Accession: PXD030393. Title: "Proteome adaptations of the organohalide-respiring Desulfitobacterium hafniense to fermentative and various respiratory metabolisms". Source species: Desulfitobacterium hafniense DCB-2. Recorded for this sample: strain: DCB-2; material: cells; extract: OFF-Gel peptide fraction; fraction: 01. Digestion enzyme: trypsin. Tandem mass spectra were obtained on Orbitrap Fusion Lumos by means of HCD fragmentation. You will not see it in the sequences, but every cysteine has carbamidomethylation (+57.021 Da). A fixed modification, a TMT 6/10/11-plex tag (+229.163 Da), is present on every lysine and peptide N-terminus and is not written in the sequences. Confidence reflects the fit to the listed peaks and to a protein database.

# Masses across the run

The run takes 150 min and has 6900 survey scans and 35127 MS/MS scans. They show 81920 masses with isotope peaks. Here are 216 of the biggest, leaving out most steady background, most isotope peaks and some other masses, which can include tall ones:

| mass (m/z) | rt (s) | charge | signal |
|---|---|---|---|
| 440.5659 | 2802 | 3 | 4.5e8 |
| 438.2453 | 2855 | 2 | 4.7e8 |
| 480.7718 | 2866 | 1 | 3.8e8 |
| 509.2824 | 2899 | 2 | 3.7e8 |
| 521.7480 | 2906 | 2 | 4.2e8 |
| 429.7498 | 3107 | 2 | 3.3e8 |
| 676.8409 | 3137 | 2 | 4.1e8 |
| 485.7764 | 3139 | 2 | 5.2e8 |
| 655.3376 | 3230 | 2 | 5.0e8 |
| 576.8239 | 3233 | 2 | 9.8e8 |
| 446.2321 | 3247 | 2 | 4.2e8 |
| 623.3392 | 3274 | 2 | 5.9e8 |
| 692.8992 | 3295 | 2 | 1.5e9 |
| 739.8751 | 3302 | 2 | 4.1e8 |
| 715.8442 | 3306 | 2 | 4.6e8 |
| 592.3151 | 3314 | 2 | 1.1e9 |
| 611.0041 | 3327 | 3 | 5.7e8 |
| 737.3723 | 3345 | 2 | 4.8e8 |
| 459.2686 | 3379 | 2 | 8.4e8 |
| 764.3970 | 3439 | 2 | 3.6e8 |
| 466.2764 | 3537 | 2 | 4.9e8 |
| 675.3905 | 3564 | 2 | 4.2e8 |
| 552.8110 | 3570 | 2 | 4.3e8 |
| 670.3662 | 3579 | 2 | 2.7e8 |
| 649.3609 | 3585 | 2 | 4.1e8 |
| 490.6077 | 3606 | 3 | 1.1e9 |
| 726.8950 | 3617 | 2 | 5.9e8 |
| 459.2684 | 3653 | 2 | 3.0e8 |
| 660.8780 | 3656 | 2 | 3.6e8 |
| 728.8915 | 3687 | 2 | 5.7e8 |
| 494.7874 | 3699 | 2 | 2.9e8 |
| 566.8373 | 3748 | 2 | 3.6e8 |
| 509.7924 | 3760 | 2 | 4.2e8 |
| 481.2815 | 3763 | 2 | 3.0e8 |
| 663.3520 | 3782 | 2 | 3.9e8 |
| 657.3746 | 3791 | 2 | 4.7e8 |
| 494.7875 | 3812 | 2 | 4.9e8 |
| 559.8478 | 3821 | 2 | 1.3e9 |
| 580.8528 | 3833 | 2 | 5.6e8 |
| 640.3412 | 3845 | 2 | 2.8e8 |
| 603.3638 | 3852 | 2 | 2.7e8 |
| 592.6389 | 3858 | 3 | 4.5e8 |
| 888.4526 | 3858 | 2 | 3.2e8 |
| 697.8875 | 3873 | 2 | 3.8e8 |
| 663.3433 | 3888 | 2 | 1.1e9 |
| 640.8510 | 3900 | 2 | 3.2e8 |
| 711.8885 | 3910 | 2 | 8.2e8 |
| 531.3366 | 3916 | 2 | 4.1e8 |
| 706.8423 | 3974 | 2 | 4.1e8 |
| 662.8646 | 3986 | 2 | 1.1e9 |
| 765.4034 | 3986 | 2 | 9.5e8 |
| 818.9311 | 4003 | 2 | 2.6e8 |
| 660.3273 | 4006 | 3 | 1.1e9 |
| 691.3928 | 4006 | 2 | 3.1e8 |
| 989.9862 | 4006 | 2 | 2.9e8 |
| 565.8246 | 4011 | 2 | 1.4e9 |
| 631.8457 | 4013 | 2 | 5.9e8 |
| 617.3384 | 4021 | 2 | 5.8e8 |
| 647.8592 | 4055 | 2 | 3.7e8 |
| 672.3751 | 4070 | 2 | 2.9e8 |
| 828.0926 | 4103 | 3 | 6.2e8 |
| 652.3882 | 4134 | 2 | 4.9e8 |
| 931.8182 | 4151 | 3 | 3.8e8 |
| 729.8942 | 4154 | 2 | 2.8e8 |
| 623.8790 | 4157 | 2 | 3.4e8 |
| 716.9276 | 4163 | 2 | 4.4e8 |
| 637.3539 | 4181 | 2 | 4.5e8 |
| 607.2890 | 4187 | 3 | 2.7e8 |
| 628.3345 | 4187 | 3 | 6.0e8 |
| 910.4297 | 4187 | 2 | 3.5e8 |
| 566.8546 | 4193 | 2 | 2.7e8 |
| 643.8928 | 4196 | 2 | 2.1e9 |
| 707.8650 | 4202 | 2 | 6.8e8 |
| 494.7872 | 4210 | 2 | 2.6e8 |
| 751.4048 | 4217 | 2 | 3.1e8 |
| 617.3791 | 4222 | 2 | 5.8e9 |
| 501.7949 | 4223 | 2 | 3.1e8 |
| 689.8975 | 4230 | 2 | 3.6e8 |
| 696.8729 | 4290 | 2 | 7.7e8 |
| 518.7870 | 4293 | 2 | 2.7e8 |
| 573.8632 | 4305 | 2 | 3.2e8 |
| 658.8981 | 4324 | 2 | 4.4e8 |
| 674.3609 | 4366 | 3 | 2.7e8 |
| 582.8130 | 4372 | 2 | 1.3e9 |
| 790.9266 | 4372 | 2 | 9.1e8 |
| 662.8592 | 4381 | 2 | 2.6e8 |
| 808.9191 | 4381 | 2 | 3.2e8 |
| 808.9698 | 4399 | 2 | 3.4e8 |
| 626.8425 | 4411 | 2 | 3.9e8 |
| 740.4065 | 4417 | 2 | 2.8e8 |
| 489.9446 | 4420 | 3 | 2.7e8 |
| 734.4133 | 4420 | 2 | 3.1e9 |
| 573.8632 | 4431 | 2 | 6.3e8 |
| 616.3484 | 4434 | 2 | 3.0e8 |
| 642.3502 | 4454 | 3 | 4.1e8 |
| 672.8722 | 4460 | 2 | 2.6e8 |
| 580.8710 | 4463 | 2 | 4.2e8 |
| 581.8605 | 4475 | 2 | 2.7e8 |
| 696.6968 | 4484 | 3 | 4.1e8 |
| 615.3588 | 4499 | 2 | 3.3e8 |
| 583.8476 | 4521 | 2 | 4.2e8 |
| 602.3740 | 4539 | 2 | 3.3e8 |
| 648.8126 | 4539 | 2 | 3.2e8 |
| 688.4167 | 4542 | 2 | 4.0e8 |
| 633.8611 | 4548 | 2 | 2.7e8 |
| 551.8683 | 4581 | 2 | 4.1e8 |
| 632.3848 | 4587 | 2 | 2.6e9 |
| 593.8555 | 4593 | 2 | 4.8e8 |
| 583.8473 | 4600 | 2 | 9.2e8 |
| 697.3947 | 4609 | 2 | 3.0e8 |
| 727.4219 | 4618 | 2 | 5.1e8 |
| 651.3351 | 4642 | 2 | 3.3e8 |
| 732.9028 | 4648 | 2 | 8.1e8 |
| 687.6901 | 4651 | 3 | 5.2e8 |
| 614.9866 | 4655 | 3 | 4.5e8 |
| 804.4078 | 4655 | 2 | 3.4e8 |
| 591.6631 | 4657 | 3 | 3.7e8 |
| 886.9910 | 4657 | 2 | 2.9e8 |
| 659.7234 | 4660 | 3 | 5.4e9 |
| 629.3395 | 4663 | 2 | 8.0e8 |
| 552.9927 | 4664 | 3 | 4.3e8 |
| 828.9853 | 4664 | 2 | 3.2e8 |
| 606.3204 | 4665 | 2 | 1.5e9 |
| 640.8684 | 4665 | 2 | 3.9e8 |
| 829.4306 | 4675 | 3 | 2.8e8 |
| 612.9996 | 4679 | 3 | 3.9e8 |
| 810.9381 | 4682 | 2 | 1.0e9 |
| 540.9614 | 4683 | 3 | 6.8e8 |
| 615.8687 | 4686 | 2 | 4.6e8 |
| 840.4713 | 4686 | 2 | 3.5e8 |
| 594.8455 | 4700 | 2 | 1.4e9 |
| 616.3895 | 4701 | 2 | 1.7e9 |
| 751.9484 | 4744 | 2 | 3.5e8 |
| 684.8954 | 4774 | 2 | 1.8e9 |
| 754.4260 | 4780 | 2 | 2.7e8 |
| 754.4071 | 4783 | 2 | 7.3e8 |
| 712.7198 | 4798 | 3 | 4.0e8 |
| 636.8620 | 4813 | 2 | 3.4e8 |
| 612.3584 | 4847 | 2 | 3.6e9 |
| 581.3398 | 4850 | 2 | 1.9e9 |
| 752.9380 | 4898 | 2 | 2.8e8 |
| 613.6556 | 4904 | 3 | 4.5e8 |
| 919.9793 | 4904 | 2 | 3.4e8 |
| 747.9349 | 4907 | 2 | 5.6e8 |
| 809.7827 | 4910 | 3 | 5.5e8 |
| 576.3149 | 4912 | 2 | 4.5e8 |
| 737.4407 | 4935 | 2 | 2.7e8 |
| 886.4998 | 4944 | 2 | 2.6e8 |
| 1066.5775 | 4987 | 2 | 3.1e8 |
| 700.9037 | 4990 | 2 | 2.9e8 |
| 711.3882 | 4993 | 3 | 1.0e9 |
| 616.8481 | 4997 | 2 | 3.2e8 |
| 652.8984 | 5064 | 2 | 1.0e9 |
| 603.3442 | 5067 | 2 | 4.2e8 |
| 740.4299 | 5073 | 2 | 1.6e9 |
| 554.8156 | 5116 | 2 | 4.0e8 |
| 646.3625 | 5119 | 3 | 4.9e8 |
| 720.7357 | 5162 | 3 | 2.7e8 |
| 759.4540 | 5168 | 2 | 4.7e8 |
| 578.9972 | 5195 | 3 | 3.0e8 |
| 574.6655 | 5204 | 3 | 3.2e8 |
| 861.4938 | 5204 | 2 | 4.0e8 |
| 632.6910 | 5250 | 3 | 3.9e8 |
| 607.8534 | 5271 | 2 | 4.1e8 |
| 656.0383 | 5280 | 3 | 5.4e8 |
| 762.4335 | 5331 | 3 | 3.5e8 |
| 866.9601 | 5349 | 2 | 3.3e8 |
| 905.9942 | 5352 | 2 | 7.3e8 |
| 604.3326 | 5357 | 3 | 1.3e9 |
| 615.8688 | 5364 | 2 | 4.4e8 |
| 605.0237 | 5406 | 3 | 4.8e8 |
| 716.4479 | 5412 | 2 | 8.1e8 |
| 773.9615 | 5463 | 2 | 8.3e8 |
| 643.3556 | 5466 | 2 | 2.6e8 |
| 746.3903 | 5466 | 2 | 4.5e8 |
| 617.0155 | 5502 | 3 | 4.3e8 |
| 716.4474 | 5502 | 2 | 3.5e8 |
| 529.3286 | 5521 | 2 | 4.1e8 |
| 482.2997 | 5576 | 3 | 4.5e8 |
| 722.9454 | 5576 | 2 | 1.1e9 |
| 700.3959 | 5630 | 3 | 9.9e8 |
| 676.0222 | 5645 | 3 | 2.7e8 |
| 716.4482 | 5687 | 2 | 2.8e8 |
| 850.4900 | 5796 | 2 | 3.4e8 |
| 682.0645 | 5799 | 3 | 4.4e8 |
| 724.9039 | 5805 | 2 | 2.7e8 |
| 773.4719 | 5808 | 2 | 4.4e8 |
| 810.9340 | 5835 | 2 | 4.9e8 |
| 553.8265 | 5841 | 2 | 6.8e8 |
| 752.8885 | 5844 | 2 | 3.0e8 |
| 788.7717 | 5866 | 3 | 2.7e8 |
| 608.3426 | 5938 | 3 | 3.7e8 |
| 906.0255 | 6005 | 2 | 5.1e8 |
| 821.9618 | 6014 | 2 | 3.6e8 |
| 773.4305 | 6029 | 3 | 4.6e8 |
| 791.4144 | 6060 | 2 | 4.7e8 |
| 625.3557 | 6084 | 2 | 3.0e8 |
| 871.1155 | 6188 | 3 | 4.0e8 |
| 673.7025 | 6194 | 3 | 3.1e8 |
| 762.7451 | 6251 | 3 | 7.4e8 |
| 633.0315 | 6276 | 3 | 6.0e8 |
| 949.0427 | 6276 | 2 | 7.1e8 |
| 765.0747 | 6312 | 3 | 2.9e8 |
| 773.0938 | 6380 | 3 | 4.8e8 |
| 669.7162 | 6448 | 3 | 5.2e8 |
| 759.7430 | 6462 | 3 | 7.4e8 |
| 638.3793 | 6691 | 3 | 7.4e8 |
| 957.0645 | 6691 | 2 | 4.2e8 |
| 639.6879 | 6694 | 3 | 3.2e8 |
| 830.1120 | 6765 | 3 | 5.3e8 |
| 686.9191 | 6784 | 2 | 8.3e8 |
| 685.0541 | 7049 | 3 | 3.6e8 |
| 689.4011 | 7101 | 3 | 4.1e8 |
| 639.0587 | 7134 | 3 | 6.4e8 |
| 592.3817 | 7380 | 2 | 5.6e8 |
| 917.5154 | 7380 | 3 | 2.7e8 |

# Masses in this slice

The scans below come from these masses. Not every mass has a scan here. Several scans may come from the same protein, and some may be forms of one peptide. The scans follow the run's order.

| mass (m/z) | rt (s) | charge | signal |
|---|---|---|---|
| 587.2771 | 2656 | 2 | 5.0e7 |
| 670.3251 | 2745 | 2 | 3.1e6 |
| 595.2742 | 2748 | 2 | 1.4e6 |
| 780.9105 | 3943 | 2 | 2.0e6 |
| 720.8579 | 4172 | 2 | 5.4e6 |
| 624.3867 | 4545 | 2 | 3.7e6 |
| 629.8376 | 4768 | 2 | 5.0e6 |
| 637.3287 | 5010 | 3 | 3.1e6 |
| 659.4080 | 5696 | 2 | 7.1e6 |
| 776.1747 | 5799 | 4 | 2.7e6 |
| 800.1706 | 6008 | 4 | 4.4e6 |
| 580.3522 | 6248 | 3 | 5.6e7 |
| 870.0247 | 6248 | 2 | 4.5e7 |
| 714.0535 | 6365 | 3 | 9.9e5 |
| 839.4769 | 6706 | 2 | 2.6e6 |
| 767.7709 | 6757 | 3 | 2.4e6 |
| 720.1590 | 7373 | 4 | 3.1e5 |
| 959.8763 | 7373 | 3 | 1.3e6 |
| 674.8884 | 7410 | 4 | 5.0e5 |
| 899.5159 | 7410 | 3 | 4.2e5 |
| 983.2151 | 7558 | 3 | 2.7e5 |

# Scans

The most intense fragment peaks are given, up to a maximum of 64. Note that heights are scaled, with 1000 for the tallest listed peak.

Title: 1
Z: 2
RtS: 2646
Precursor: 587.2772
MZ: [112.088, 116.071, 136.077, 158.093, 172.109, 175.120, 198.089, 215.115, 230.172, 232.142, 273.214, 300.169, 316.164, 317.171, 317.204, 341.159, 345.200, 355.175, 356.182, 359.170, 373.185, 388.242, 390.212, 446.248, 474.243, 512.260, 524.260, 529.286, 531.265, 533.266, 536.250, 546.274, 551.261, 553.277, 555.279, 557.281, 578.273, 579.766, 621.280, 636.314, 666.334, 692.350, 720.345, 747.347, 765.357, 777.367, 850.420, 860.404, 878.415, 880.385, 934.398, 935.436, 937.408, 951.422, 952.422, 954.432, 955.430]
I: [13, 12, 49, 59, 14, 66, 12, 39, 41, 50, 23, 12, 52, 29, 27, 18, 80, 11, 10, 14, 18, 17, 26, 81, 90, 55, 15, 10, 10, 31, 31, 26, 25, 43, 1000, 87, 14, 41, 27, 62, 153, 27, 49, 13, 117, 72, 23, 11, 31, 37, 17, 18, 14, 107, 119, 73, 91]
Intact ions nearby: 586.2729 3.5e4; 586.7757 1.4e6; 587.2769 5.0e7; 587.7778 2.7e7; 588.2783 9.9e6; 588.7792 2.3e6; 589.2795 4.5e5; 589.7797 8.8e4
Assignment: DEM(ox)YGTGR [very strong]
Protein: Cupin 2 conserved barrel domain protein (Dhaf_0973, B8FYE6)
Peak annotations:
  112.088 imm. R-NH3
  136.077 imm. Y
  158.093 y1-NH3
  175.120 y1
  215.115 y2-NH3
  230.172 tag ion
  232.142 y2
  316.164 y3-NH3
  317.204 a1
  345.200 b1
  373.185 y4-NH3
  390.212 y4
  446.248 a2
  474.243 b2
  536.250 y5-NH3
  553.277 y5
  555.279 p-CH4SO++
  557.281 b3-CH4SO
  578.273 p-H2O++
  621.280 b3
  636.314 y6-CH4SO
  720.345 b4-CH4SO
  765.357 y7-CH4SO
  777.367 b5-CH4SO
  878.415 b6-CH4SO
  935.436 b7-CH4SO

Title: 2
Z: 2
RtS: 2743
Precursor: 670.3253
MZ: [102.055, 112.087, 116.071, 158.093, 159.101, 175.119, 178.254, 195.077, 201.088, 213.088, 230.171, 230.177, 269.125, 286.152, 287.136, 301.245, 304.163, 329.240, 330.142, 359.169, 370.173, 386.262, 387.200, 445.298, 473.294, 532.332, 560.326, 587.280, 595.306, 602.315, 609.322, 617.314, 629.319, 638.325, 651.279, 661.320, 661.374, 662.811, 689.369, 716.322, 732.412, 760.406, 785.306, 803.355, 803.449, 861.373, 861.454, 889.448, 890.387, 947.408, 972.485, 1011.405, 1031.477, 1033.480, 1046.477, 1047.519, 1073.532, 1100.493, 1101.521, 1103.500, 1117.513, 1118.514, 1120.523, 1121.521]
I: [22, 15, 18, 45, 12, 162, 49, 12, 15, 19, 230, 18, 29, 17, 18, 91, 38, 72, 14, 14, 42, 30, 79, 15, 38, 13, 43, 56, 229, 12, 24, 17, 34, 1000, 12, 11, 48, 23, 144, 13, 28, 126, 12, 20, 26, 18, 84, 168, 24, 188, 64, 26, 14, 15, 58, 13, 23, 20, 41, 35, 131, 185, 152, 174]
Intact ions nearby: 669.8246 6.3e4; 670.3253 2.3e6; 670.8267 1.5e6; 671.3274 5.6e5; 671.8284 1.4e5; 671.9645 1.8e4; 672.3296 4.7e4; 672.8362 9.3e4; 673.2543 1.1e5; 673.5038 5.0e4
Assignment: no reliable match

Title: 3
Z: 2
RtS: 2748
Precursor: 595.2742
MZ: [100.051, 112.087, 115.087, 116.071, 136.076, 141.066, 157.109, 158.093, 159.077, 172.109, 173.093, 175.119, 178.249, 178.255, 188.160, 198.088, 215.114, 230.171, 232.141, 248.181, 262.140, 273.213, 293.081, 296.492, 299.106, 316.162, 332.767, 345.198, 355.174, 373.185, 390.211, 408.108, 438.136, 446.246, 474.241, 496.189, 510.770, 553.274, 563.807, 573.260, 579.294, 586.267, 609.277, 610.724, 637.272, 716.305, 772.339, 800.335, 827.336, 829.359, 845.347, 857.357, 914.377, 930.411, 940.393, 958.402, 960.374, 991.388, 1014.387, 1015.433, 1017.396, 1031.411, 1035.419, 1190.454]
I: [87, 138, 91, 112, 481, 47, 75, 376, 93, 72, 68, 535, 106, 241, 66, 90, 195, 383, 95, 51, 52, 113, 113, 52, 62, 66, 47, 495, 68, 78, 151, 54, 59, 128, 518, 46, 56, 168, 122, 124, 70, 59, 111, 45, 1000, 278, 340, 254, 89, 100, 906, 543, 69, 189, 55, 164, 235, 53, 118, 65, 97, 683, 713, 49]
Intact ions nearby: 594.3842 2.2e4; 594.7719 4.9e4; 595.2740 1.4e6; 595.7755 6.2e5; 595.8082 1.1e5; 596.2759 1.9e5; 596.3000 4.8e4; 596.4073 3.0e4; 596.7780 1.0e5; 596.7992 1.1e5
Against scan 1, the neutral mass is about 15.99 Da heavier. Shared peaks include scan 1's b1, b2, y1, y2, y4 and y5. Moved by the same mass: scan 1's b3 to 637.272.
Assignment: DEM(diox)YGTGR [strong]
Protein: Cupin 2 conserved barrel domain protein (Dhaf_0973, B8FYE6)
Peak annotations:
  112.087 imm. R-NH3
  136.076 imm. Y
  141.066 internal-GT-H2O
  157.109 y1-H2O
  158.093 y1-NH3
  159.077 internal-GT
  175.119 y1
  215.114 y2-NH3
  230.171 tag ion
  232.141 y2
  293.081 internal-EM(diox)
  316.162 y3-NH3
  345.198 b1
  373.185 y4-NH3
  390.211 y4
  446.246 a2
  474.241 b2
  553.274 y5
  586.267 p-H2O++
  609.277 a3
  637.272 b3
  716.305 y6
  772.339 a4
  800.335 b4
  827.336 y7-H2O
  829.359 a5
  845.347 y7
  857.357 b5
  930.411 a6
  940.393 b6-H2O
  958.402 b6
  1015.433 b7

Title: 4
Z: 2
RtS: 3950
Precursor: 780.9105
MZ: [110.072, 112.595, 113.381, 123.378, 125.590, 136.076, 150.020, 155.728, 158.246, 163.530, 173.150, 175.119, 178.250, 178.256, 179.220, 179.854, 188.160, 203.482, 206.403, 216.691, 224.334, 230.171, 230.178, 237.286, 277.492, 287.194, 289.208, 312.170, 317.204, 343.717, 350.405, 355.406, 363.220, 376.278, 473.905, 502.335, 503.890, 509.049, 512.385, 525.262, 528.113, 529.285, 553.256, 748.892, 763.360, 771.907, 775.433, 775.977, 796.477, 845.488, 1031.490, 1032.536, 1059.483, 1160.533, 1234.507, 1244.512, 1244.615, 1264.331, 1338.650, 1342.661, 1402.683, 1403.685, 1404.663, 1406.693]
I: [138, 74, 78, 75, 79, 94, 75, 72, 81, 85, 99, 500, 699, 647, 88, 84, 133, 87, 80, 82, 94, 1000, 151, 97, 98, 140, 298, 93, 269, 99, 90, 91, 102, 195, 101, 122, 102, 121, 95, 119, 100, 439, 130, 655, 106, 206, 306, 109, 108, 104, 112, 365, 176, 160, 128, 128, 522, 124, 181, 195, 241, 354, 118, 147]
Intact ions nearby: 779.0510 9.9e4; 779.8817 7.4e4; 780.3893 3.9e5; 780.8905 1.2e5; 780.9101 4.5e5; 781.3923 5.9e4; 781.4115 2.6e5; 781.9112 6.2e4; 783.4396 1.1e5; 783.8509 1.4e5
Assignment: SPDQEGSETLIR [very strong]
Protein: HTH-type transcriptional regulatory protein TyrR (Dhaf_1326, B8G264)
Peak annotations:
  175.119 y1
  230.171 tag ion
  289.208 a1
  317.204 b1
  502.335 y4
  529.285 b3
  771.907 p-H2O++
  775.433 y7
  1031.490 a8
  1032.536 y9
  1059.483 b8
  1160.533 b9
  1244.615 y11

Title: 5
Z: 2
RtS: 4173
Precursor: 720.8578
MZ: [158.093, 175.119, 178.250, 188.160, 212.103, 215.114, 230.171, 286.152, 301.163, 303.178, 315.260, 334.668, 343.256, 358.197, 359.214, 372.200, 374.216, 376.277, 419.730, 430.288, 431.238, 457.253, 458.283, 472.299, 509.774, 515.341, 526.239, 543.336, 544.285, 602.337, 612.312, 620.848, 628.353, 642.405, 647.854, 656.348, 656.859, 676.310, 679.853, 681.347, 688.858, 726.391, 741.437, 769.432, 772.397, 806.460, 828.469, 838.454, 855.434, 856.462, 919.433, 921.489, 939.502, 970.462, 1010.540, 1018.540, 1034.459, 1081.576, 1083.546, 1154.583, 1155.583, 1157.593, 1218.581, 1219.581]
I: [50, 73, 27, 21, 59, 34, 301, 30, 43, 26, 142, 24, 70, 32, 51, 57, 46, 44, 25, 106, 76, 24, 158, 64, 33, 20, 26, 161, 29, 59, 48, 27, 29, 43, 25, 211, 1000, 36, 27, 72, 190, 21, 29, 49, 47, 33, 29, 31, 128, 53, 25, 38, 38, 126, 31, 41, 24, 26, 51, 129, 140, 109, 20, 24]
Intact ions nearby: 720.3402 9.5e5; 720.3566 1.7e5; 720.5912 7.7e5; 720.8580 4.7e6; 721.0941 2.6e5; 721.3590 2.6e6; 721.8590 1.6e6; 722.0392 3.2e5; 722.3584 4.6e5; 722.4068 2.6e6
Assignment: IDM(ox)DISM(ox)AAGR [very strong]
Protein: LiaI-LiaF-like transmembrane region domain-containing protein (Dhaf_1234, B8G176)
Peak annotations:
  158.093 y1-NH3
  175.119 y1
  215.114 y2-NH3
  230.171 tag ion
  286.152 y3-NH3
  303.178 y3
  315.260 a1
  343.256 b1
  374.216 y4
  430.288 a2
  457.253 y5-CH4SO
  458.283 b2
  544.285 y6-CH4SO
  656.348 b4-CH4SO
  688.858 p-CH4SO++
  769.432 b5-CH4SO
  772.397 y8-CH4SO
  856.462 b6-CH4SO
  919.433 y9-CH4SO
  1034.459 y10-CH4SO

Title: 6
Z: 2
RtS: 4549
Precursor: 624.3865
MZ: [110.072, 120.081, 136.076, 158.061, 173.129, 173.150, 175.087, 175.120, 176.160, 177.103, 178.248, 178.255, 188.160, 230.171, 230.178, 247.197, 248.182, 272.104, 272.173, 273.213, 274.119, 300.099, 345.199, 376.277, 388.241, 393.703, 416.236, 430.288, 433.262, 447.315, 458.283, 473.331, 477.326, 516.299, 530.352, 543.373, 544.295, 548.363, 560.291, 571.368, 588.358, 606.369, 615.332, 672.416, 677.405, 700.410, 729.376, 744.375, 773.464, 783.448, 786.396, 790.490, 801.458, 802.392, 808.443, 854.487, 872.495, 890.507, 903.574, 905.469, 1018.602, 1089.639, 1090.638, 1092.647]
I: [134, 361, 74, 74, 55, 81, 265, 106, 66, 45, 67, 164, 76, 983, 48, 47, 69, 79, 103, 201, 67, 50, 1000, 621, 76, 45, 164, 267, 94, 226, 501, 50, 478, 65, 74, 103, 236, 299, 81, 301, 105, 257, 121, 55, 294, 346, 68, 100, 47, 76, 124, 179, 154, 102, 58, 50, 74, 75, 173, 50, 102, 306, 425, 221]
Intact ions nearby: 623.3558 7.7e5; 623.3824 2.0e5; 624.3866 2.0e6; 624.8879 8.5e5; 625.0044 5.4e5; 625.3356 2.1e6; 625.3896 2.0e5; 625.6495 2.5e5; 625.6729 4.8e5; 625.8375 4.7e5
Assignment: DLIETAK [very strong]
Protein: HTH-type transcriptional regulatory protein TyrR (Dhaf_1326, B8G264)
Peak annotations:
  230.171 tag ion
  345.199 b1
  376.277 y1
  430.288 a2
  447.315 y2
  458.283 b2
  530.352 y3-H2O
  543.373 a3
  548.363 y3
  571.368 b3
  672.416 a4
  677.405 y4
  700.410 b4
  773.464 y5-NH3
  783.448 b5-H2O
  790.490 y5
  801.458 b5
  854.487 b6-H2O
  872.495 b6
  903.574 y6

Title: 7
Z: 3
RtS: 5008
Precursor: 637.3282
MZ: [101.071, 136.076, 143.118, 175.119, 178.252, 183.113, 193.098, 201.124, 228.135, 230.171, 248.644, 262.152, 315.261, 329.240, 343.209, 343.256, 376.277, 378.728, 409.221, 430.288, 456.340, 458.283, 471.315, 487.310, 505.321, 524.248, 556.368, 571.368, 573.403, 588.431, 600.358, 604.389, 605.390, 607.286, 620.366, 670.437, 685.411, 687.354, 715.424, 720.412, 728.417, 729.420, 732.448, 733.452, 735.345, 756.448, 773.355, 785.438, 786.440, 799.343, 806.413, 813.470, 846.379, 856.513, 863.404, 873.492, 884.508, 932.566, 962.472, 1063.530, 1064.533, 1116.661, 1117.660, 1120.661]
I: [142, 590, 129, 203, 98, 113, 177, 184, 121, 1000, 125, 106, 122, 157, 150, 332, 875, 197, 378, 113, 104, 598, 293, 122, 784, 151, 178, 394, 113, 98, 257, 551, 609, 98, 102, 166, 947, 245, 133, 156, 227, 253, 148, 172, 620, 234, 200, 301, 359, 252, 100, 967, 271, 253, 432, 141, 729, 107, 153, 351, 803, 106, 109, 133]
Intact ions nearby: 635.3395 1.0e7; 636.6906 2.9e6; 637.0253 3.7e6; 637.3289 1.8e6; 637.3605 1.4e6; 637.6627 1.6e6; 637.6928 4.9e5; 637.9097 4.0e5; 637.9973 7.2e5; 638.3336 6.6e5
Assignment: VELNAGAVQGAM(ox)DFSR [very strong]
Protein: LiaI-LiaF-like transmembrane region domain-containing protein (Dhaf_1234, B8G176)
Peak annotations:
  101.071 imm. Q
  175.119 y1
  228.135 internal-GAV
  230.171 tag ion
  262.152 y2
  329.240 b1
  409.221 y3
  430.288 a2
  458.283 b2
  524.248 y4
  571.368 b3
  607.286 y5-CH4SO
  685.411 b4
  735.345 y7-CH4SO
  756.448 b5
  799.343 y7
  813.470 b6
  856.513 a7
  863.404 y8-CH4SO
  884.508 b7
  962.472 y9-CH4SO
Probably mixed in: LQEQGYDLQVEK [z=3] - y1 376.277, b2 471.315, y2 505.321, b3 600.358, y3 604.389, b4 728.417, y4 732.448, b5 785.438, b7 1063.530

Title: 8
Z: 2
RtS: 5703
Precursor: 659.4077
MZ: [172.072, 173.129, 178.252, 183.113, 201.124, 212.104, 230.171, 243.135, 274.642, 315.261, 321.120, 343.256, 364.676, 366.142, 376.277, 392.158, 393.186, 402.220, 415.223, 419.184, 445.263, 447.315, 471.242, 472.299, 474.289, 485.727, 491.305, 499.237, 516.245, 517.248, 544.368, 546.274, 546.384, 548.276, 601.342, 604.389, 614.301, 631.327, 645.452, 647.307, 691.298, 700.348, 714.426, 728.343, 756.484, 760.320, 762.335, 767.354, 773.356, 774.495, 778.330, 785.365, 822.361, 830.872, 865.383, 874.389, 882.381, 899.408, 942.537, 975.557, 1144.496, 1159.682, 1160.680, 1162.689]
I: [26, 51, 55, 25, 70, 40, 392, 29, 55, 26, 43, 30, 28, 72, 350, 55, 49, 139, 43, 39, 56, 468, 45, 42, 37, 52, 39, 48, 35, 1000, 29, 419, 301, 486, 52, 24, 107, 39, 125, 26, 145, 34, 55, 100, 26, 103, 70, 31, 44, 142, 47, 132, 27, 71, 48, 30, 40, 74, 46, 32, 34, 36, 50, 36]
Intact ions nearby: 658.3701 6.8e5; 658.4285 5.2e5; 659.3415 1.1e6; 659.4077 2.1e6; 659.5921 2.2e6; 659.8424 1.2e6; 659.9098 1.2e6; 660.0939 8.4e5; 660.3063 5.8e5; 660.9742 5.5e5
Assignment: LEELIDK [weak]; IEELIDK [very weak]; LEEILDK [very weak]
I/L variants: identical fragment masses.
Protein: HTH-type transcriptional regulatory protein TyrR (Dhaf_1326, B8G264)
Peak annotations under the best match:
  230.171 tag ion
  315.261 a1
  343.256 b1
  376.277 y1
  472.299 b2
  491.305 y2
  601.342 b3
  604.389 y3
  714.426 b4
  942.537 b6
  975.557 y6

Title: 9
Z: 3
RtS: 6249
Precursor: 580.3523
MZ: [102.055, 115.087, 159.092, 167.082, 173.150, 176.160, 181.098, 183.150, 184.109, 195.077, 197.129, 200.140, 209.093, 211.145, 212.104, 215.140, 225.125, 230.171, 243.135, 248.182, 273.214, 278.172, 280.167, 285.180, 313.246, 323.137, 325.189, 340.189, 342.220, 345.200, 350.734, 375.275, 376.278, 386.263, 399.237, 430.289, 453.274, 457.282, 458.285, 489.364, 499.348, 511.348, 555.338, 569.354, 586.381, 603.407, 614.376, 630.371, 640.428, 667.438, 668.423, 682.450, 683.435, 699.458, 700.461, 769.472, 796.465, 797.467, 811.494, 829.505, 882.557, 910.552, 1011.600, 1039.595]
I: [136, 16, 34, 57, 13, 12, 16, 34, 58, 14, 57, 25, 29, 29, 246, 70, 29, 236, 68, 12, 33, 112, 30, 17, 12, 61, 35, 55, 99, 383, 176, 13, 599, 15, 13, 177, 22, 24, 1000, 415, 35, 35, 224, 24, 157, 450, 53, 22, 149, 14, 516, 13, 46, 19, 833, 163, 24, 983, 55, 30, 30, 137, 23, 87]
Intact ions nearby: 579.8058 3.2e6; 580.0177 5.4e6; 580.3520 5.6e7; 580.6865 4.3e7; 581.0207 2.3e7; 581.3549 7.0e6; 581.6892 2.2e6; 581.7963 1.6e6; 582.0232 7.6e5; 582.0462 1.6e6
Assignment: DLPIELEPNLK [very strong]
Protein: Cupin 2 conserved barrel domain protein (Dhaf_0973, B8FYE6)
Peak annotations:
  102.055 imm. E
  183.150 internal-LP-CO
  184.109 internal-PN-CO
  211.145 internal-LP
  212.104 internal-PN
  215.140 internal-IE-CO
  225.125 internal-IE-H2O
  230.171 tag ion
  243.135 internal-IE
  325.189 internal-PNL
  340.189 internal-PIE
  342.220 y4-NH3++
  345.200 b1
  350.734 y4++
  376.278 y1
  430.289 a2
  453.274 internal-LPIE
  458.285 b2
  489.364 y2
  555.338 b3
  586.381 y3-NH3
  603.407 y3
  640.428 a4
  668.423 b4
  682.450 y4-H2O
  683.435 y4-NH3
  700.461 y4
  769.472 a5
  797.467 b5
  811.494 y5-H2O
  829.505 y5
  882.557 a6
  910.552 b6
  1011.600 a7
  1039.595 b7

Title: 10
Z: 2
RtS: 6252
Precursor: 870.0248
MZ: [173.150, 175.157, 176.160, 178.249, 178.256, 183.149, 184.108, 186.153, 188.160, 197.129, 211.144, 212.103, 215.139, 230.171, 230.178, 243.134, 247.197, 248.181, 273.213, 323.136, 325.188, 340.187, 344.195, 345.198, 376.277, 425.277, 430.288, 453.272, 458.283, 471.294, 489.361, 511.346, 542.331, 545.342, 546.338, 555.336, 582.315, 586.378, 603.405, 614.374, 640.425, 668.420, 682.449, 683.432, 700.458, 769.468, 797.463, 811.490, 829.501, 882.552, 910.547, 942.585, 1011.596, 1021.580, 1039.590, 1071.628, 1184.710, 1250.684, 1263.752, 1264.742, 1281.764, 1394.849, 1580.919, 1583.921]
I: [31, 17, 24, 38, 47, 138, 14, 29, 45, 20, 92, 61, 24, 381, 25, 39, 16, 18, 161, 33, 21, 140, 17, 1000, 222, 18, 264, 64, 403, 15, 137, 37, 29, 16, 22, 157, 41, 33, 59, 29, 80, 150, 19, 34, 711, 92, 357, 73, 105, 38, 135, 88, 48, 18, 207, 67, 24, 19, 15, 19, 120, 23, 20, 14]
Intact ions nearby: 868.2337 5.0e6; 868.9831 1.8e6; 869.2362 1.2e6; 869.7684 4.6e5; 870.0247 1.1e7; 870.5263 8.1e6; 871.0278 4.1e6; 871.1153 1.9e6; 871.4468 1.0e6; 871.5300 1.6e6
Same neutral mass as scan 9, in a different charge state and at about the same time. Recurring here: that scan's b5, b6, b7, y1, y2, y3, y4 and y5.
Assignment: DLPIELEPNLK [very strong]
Protein: Cupin 2 conserved barrel domain protein (Dhaf_0973, B8FYE6)
Peak annotations:
  183.149 internal-LP-CO
  184.108 internal-PN-CO
  211.144 internal-LP
  212.103 internal-PN
  215.139 internal-IE-CO
  230.171 tag ion
  243.134 internal-IE
  325.188 internal-PNL
  340.187 internal-PIE
  345.198 b1
  376.277 y1
  430.288 a2
  453.272 internal-LPIE
  458.283 b2
  489.361 y2
  555.336 b3
  582.315 internal-PIELE
  586.378 y3-NH3
  603.405 y3
  640.425 a4
  668.420 b4
  682.449 y4-H2O
  683.432 y4-NH3
  700.458 y4
  769.468 a5
  797.463 b5
  811.490 y5-H2O
  829.501 y5
  882.552 a6
  910.547 b6
  942.585 y6
  1011.596 a7
  1021.580 b7-H2O
  1039.590 b7
  1071.628 y7
  1184.710 y8
  1250.684 b9
  1263.752 y9-H2O
  1264.742 y9-NH3
  1281.764 y9
  1394.849 y10

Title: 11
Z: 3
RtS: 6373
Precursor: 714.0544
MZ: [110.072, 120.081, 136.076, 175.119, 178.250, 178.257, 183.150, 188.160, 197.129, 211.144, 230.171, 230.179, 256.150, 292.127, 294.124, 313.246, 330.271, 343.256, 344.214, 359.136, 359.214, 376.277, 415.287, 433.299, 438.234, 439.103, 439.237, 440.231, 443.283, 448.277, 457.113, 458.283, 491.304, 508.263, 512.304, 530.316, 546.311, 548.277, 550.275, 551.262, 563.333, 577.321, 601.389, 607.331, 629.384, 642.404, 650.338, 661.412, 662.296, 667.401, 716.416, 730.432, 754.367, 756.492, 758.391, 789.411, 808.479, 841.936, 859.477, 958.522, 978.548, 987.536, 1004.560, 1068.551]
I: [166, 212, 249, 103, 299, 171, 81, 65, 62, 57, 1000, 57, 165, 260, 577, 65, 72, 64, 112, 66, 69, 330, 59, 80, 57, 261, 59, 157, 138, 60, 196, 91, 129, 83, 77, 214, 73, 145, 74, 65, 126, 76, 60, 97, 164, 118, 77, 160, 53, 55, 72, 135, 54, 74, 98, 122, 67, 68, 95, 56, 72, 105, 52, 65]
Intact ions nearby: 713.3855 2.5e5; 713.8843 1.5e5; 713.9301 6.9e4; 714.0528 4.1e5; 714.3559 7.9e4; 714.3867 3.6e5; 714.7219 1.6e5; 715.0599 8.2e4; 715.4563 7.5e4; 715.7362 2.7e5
Assignment: IDFVDRPGLGYDIFQR [weak]
Protein: HTH-type transcriptional regulatory protein TyrR (Dhaf_1326, B8G264), if the peptide is right
Peak annotations:
  120.081 imm. F
  136.076 imm. Y
  175.119 y1
  230.171 tag ion
  343.256 b1
  458.283 b2
  563.333 y4
  789.411 b12++
  841.936 y14++
  958.522 b6-NH3
  1068.551 y9

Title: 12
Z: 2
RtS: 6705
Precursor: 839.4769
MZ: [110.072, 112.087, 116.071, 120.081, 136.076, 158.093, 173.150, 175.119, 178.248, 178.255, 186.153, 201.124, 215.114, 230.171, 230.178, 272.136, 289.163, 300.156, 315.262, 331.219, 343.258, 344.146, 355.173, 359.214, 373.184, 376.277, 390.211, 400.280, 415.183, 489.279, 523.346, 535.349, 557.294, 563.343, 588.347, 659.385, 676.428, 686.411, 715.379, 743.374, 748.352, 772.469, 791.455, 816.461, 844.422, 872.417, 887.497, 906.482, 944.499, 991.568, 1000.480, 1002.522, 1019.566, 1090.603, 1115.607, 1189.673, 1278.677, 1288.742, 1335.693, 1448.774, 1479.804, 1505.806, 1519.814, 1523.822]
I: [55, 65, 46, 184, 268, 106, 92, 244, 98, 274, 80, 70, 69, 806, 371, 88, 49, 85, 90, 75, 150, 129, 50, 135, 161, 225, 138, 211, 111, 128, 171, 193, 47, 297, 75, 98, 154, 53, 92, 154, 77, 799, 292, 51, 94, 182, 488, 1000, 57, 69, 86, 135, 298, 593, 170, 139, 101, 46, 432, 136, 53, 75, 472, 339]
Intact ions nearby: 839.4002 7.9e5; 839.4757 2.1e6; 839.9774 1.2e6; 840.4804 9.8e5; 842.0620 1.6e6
Assignment: LGYLDDLAVVTGGR [very strong]
Protein: 60 kDa chaperonin (Dhaf_0716, B8FVZ4)
Peak annotations:
  112.087 imm. R-NH3
  136.076 imm. Y
  158.093 y1-NH3
  175.119 y1
  201.124 internal-VT
  215.114 y2-NH3
  230.171 tag ion
  272.136 y3-NH3
  289.163 y3
  300.156 internal-DLA
  315.262 a1
  343.258 b1
  344.146 internal-LDD
  373.184 y4-NH3
  390.211 y4
  400.280 b2
  415.183 internal-DDLA
  489.279 y5
  535.349 a3
  563.343 b3
  588.347 y6
  659.385 y7
  676.428 b4
  772.469 y8
  791.455 b5
  887.497 y9
  906.482 b6
  991.568 a7
  1002.522 y10
  1019.566 b7
  1090.603 b8
  1115.607 y11
  1189.673 b9
  1278.677 y12
  1288.742 b10
  1335.693 y13

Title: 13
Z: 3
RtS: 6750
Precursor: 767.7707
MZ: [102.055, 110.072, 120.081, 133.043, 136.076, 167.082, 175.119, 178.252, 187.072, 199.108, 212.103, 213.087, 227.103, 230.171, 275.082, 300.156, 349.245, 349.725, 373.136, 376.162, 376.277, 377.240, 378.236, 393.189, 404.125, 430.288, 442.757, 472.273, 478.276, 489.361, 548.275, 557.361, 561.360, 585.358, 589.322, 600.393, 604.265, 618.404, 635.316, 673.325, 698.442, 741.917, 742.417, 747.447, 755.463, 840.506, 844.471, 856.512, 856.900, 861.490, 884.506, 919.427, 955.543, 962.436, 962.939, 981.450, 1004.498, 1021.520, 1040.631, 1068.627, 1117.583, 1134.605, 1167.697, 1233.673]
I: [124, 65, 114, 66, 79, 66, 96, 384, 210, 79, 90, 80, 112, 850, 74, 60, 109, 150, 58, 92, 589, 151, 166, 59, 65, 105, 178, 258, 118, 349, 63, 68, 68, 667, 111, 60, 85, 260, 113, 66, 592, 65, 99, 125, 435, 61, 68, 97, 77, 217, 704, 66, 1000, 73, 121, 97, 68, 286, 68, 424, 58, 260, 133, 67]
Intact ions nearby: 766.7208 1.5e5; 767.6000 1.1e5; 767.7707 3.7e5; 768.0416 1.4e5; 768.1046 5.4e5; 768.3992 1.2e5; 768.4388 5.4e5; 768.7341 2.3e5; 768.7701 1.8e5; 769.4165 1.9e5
Assignment: NGALLGEALVLCNEELK [very strong]
Protein: Threonine aldolase (Dhaf_1081, B8FZR7)
Peak annotations:
  102.055 imm. E
  133.043 imm. C(cam)
  187.072 internal-GE
  230.171 tag ion
  275.082 internal-CN
  300.156 internal-LGE
  373.136 internal-NEE
  376.277 y1
  404.125 internal-CNE
  472.273 b3
  489.361 y2
  557.361 a4
  585.358 b4
  600.393 y3-H2O
  618.404 y3
  698.442 b5
  747.447 y4
  755.463 b6
  844.471 y5-NH3
  856.512 a7
  861.490 y5
  884.506 b7
  955.543 b8
  1004.498 y6-NH3
  1021.520 y6
  1040.631 a9
  1068.627 b9
  1117.583 y7-NH3
  1134.605 y7
  1167.697 b10
  1233.673 y8

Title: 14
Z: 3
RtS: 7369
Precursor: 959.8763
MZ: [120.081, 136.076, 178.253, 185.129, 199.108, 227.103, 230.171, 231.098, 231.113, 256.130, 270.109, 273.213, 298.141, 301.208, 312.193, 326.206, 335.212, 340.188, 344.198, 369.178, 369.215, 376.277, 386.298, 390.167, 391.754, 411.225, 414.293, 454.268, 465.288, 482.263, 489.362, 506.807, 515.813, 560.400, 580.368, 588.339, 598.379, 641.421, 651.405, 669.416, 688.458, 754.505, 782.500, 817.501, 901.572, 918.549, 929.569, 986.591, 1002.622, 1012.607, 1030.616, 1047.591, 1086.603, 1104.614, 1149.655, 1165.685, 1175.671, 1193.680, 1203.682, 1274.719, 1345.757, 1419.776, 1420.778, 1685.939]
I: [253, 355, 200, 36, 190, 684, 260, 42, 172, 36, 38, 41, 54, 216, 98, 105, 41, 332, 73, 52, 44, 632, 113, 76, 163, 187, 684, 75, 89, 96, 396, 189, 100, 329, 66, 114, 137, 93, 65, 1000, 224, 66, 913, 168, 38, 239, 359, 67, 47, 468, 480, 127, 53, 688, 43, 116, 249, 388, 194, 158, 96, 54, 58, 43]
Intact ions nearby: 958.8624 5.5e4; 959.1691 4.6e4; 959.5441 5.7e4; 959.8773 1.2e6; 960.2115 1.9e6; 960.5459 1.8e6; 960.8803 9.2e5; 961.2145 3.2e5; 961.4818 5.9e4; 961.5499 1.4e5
Assignment: AIPSAIFTYPEIAAVGETEQALK [very strong]
Protein: Dihydrolipoyl dehydrogenase (Dhaf_4074, B8FT67)
Peak annotations:
  120.081 imm. F
  136.076 imm. Y
  185.129 internal-AI
  199.108 internal-PE-CO
  227.103 internal-PE
  230.171 tag ion
  231.098 internal-ET
  256.130 internal-PSA
  273.213 a1
  301.208 b1
  340.188 internal-PEI
  369.215 internal-IPSA
  376.277 y1
  386.298 a2
  390.167 internal-YPE
  411.225 internal-PEIA
  414.293 b2
  482.263 internal-PEIAA
  489.362 y2
  560.400 y3
  580.368 b4-H2O
  598.379 b4
  641.421 a5
  651.405 b5-H2O
  669.416 b5
  688.458 y4
  754.505 a6
  782.500 b6
  817.501 y5
  901.572 a7
  918.549 y6
  929.569 b7
  1002.622 a8
  1012.607 b8-H2O
  1030.616 b8
  1047.591 y7
  1086.603 y8-H2O
  1104.614 y8
  1165.685 a9
  1175.671 b9-H2O
  1193.680 b9
  1203.682 y9
  1274.719 y10
  1345.757 y11
  1419.776 b11
  1420.778 b11 iso1

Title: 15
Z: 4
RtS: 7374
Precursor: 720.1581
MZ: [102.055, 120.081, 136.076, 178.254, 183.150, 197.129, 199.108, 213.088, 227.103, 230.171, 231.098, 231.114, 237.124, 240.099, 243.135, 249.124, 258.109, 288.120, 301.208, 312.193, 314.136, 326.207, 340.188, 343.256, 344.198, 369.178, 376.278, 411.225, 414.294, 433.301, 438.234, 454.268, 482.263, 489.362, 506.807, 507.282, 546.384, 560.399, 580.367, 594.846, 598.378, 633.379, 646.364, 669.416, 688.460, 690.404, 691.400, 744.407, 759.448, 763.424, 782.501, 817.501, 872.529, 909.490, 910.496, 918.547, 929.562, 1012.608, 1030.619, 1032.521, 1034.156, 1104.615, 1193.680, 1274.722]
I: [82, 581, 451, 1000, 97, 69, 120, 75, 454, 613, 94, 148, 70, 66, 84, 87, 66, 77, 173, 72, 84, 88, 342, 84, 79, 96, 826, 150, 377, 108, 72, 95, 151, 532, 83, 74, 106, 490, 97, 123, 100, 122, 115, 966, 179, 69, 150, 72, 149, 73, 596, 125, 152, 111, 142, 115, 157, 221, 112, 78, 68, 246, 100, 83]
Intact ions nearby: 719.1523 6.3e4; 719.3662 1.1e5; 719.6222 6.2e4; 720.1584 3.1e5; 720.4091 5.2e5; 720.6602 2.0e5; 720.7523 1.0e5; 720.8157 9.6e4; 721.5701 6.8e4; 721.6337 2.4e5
Same neutral mass as scan 14, at another charge and at about the same time. Recurring here: that scan's y1, y2, y3, y4, y5, y6, y8 and y10.
Assignment: AIPSAIFTYPEIAAVGETEQALK [very strong]
Protein: Dihydrolipoyl dehydrogenase (Dhaf_4074, B8FT67)
Peak annotations:
  102.055 imm. E
  120.081 imm. F
  136.076 imm. Y
  199.108 internal-PE-CO
  213.088 internal-ET-H2O
  227.103 internal-PE
  230.171 tag ion
  231.098 internal-ET
  231.114 internal-FT-H2O
  240.099 internal-EQ-H2O
  243.135 internal-EI
  249.124 internal-FT
  258.109 internal-EQ
  288.120 internal-GET
  301.208 b1
  340.188 internal-PEI
  376.278 y1
  411.225 internal-PEIA
  414.294 b2
  482.263 internal-PEIAA
  489.362 y2
  560.399 y3
  580.367 b4-H2O
  598.378 b4
  669.416 b5
  688.460 y4
  782.501 b6
  817.501 y5
  918.547 y6
  929.562 b7
  1012.608 b8-H2O
  1030.619 b8
  1104.615 y8
  1193.680 b9
  1274.722 y10

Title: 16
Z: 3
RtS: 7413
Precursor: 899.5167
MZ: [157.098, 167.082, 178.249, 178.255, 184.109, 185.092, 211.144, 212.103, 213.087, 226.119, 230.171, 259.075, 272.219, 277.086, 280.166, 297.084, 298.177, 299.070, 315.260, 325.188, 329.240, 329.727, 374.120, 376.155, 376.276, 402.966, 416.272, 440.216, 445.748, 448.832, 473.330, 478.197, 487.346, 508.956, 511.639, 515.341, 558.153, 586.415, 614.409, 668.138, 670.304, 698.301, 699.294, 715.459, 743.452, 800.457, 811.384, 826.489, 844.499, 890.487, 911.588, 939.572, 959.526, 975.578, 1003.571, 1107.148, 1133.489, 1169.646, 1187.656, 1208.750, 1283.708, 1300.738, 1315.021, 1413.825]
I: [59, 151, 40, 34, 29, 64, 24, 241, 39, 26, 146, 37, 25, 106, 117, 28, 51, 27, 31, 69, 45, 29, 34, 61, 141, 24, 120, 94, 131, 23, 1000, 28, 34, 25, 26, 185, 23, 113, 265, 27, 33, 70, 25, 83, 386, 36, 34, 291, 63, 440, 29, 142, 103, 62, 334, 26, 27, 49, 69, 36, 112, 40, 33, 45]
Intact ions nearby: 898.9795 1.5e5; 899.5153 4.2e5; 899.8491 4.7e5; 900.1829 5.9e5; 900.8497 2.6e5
Assignment: VSVVEM(ox)LPSLLPNIDEEIPK [very strong]
Protein: Dihydrolipoyl dehydrogenase (Dhaf_4074, B8FT67)
Peak annotations:
  157.098 internal-PS-CO
  167.082 internal-PS-H2O
  184.109 internal-PN-CO
  185.092 internal-PS
  211.144 internal-LP
  212.103 internal-PN
  230.171 tag ion
  259.075 internal-EM(ox)-H2O
  277.086 internal-EM(ox)
  280.166 internal-LPS-H2O
  298.177 internal-LPS
  325.188 internal-LPN
  329.240 b1
  374.120 internal-DEE
  376.155 internal-VEM(ox)
  376.276 y1
  416.272 b2
  440.216 internal-PNID
  473.330 y2
  487.346 a3
  515.341 b3
  586.415 y3
  614.409 b4
  698.301 internal-PNIDEE
  715.459 y4
  743.452 b5
  826.489 y5-H2O
  844.499 y5
  890.487 b6
  939.572 b7-CH4SO
  959.526 y6
  975.578 a7
  1003.571 b7
  1169.646 b9-H2O
  1187.656 b9
  1283.708 y9
  1300.738 b10
  1413.825 b11

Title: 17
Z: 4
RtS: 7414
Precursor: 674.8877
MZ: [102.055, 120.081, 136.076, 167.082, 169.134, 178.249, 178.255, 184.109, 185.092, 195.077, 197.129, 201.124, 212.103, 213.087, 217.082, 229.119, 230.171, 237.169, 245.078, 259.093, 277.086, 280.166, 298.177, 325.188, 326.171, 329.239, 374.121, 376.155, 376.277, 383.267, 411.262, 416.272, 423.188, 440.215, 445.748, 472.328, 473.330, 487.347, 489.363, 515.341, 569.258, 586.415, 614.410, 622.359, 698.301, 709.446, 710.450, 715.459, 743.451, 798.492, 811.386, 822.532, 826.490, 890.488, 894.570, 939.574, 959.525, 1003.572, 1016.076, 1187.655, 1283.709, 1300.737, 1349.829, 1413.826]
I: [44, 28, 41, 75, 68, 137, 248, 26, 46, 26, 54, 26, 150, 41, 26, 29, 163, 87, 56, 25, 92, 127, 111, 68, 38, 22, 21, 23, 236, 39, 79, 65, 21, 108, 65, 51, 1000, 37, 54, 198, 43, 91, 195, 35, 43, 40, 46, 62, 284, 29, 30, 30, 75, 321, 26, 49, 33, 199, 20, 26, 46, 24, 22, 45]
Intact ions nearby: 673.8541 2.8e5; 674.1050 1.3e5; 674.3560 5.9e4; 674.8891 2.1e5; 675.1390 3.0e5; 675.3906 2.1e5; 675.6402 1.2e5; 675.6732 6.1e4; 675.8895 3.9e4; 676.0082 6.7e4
Same neutral mass as scan 16, at another charge and at about the same time. The peaks in common include scan 16's b10, b11, y1, y2, y3, y4, y6 and y9.
Assignment: VSVVEM(ox)LPSLLPNIDEEIPK [very strong]
Protein: Dihydrolipoyl dehydrogenase (Dhaf_4074, B8FT67)
Peak annotations:
  102.055 imm. E
  167.082 internal-PS-H2O
  184.109 internal-PN-CO
  185.092 internal-PS
  201.124 internal-SL
  212.103 internal-PN
  217.082 internal-DE-CO
  229.119 internal-VE
  230.171 tag ion
  237.169 y2++
  245.078 internal-DE
  259.093 internal-EE
  277.086 internal-EM(ox)
  280.166 internal-LPS-H2O
  298.177 internal-LPS
  325.188 internal-LPN
  329.239 b1
  374.121 internal-DEE
  376.155 internal-VEM(ox)
  376.277 y1
  411.262 internal-LPSL
  416.272 b2
  440.215 internal-PNID
  473.330 y2
  487.347 a3
  515.341 b3
  569.258 internal-PNIDE
  586.415 y3
  614.410 b4
  622.359 internal-PSLLPN
  698.301 internal-PNIDEE
  715.459 y4
  743.451 b5
  826.490 y5-H2O
  890.488 b6
  939.574 b7-CH4SO
  959.525 y6
  1003.572 b7
  1187.655 b9
  1283.709 y9
  1300.737 b10
  1349.829 b11-CH4SO
  1413.826 b11

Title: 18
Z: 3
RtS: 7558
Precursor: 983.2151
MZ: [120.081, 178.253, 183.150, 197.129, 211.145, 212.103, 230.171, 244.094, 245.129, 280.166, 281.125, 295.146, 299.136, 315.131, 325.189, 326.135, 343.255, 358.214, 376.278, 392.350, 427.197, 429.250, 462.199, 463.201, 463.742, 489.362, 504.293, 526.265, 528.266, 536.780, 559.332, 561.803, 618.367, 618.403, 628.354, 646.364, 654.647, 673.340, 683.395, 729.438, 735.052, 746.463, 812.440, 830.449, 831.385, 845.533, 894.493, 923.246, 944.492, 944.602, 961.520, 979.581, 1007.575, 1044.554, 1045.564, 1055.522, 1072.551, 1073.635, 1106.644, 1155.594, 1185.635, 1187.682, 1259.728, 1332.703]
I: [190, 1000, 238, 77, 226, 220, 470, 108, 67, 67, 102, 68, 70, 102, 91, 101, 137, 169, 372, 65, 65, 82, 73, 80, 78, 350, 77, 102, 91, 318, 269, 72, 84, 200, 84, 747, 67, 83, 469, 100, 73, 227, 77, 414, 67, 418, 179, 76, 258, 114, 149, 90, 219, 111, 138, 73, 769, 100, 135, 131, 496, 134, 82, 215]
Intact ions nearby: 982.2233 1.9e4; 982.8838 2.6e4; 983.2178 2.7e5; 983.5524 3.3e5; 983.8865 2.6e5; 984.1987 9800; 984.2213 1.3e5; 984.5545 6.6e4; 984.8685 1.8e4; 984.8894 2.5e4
Assignment: LSESPSNQIFPIFANEVVQELK [very strong]
Protein: Threonine aldolase (Dhaf_1081, B8FZR7)
Peak annotations:
  120.081 imm. F
  183.150 internal-PI-CO
  211.145 internal-PI
  230.171 tag ion
  244.094 internal-NE
  245.129 internal-FP
  281.125 internal-PSN-H2O
  299.136 internal-PSN
  315.131 internal-ANE
  343.255 b1
  358.214 internal-IFP
  376.278 y1
  427.197 internal-PSNQ
  429.250 internal-PIFA
  462.199 internal-FANE
  489.362 y2
  559.332 b3
  618.367 a4
  618.403 y3
  628.354 b4-H2O
  646.364 b4
  729.438 y4-NH3
  746.463 y4
  812.440 b6-H2O
  830.449 b6
  845.533 y5
  944.492 b7
  944.602 y6
  1044.554 a8
  1045.564 a8 iso1
  1055.522 b8-NH3
  1072.551 b8
  1073.635 y7
  1185.635 b9
  1187.682 y8
  1332.703 b10

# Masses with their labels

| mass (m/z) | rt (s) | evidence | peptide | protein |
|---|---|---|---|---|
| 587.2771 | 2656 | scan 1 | DEM(ox)YGTGR | Cupin 2 conserved barrel domain protein (B8FYE6) |
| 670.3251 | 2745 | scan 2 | unassigned | - |
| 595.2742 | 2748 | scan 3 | DEM(diox)YGTGR | Cupin 2 conserved barrel domain protein (B8FYE6) |
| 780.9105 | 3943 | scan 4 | SPDQEGSETLIR | HTH-type transcriptional regulatory protein TyrR (B8G264) |
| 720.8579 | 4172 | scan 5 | IDM(ox)DISM(ox)AAGR | LiaI-LiaF-like transmembrane region domain-containing protein (B8G176) |
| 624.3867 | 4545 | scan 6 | DLIETAK | HTH-type transcriptional regulatory protein TyrR (B8G264) |
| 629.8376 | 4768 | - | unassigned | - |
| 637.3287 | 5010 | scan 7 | VELNAGAVQGAM(ox)DFSR | LiaI-LiaF-like transmembrane region domain-containing protein (B8G176) |
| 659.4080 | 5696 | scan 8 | LEELIDK (I or L uncertain) | HTH-type transcriptional regulatory protein TyrR (B8G264) |
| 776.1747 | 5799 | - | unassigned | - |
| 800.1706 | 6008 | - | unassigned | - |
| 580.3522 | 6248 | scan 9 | DLPIELEPNLK | Cupin 2 conserved barrel domain protein (B8FYE6) |
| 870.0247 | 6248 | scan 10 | DLPIELEPNLK | Cupin 2 conserved barrel domain protein (B8FYE6) |
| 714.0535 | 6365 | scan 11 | IDFVDRPGLGYDIFQR (uncertain) | HTH-type transcriptional regulatory protein TyrR (B8G264), if the peptide is right |
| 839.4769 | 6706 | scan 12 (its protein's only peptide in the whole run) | LGYLDDLAVVTGGR | 60 kDa chaperonin (B8FVZ4) (rests on one peptide) |
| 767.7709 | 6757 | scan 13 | NGALLGEALVLCNEELK | Threonine aldolase (B8FZR7) |
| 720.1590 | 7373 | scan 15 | AIPSAIFTYPEIAAVGETEQALK | Dihydrolipoyl dehydrogenase (B8FT67) |
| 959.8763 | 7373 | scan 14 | AIPSAIFTYPEIAAVGETEQALK | Dihydrolipoyl dehydrogenase (B8FT67) |
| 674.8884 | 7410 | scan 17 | VSVVEM(ox)LPSLLPNIDEEIPK | Dihydrolipoyl dehydrogenase (B8FT67) |
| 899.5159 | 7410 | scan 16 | VSVVEM(ox)LPSLLPNIDEEIPK | Dihydrolipoyl dehydrogenase (B8FT67) |
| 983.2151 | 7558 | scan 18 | LSESPSNQIFPIFANEVVQELK | Threonine aldolase (B8FZR7) |

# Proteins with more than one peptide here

- Scans 1, 3, 9 and 10: 2 peptides of Cupin 2 conserved barrel domain protein (Dhaf_0973, B8FYE6). These scans cover residues 7-17 and 32-39 of its 118 residues.
- Scans 4, 6 and 8: 3 peptides of HTH-type transcriptional regulatory protein TyrR (Dhaf_1326, B8G264). These scans cover residues 50-61, 221-227 and 357-363 of its 540 residues. Scan 11 may belong here too.
- Scans 5 and 7: 2 peptides of LiaI-LiaF-like transmembrane region domain-containing protein (Dhaf_1234, B8G176). These scans cover residues 192-207 and 291-301 of its 320 residues.
- Scans 13 and 18: 2 peptides of Threonine aldolase (Dhaf_1081, B8FZR7). These scans cover residues 203-219 and 278-299 of its 344 residues.
- Scans 14, 15, 16 and 17: 2 peptides of Dihydrolipoyl dehydrogenase (Dhaf_4074, B8FT67). These scans cover residues 197-216 and 341-363 of its 461 residues.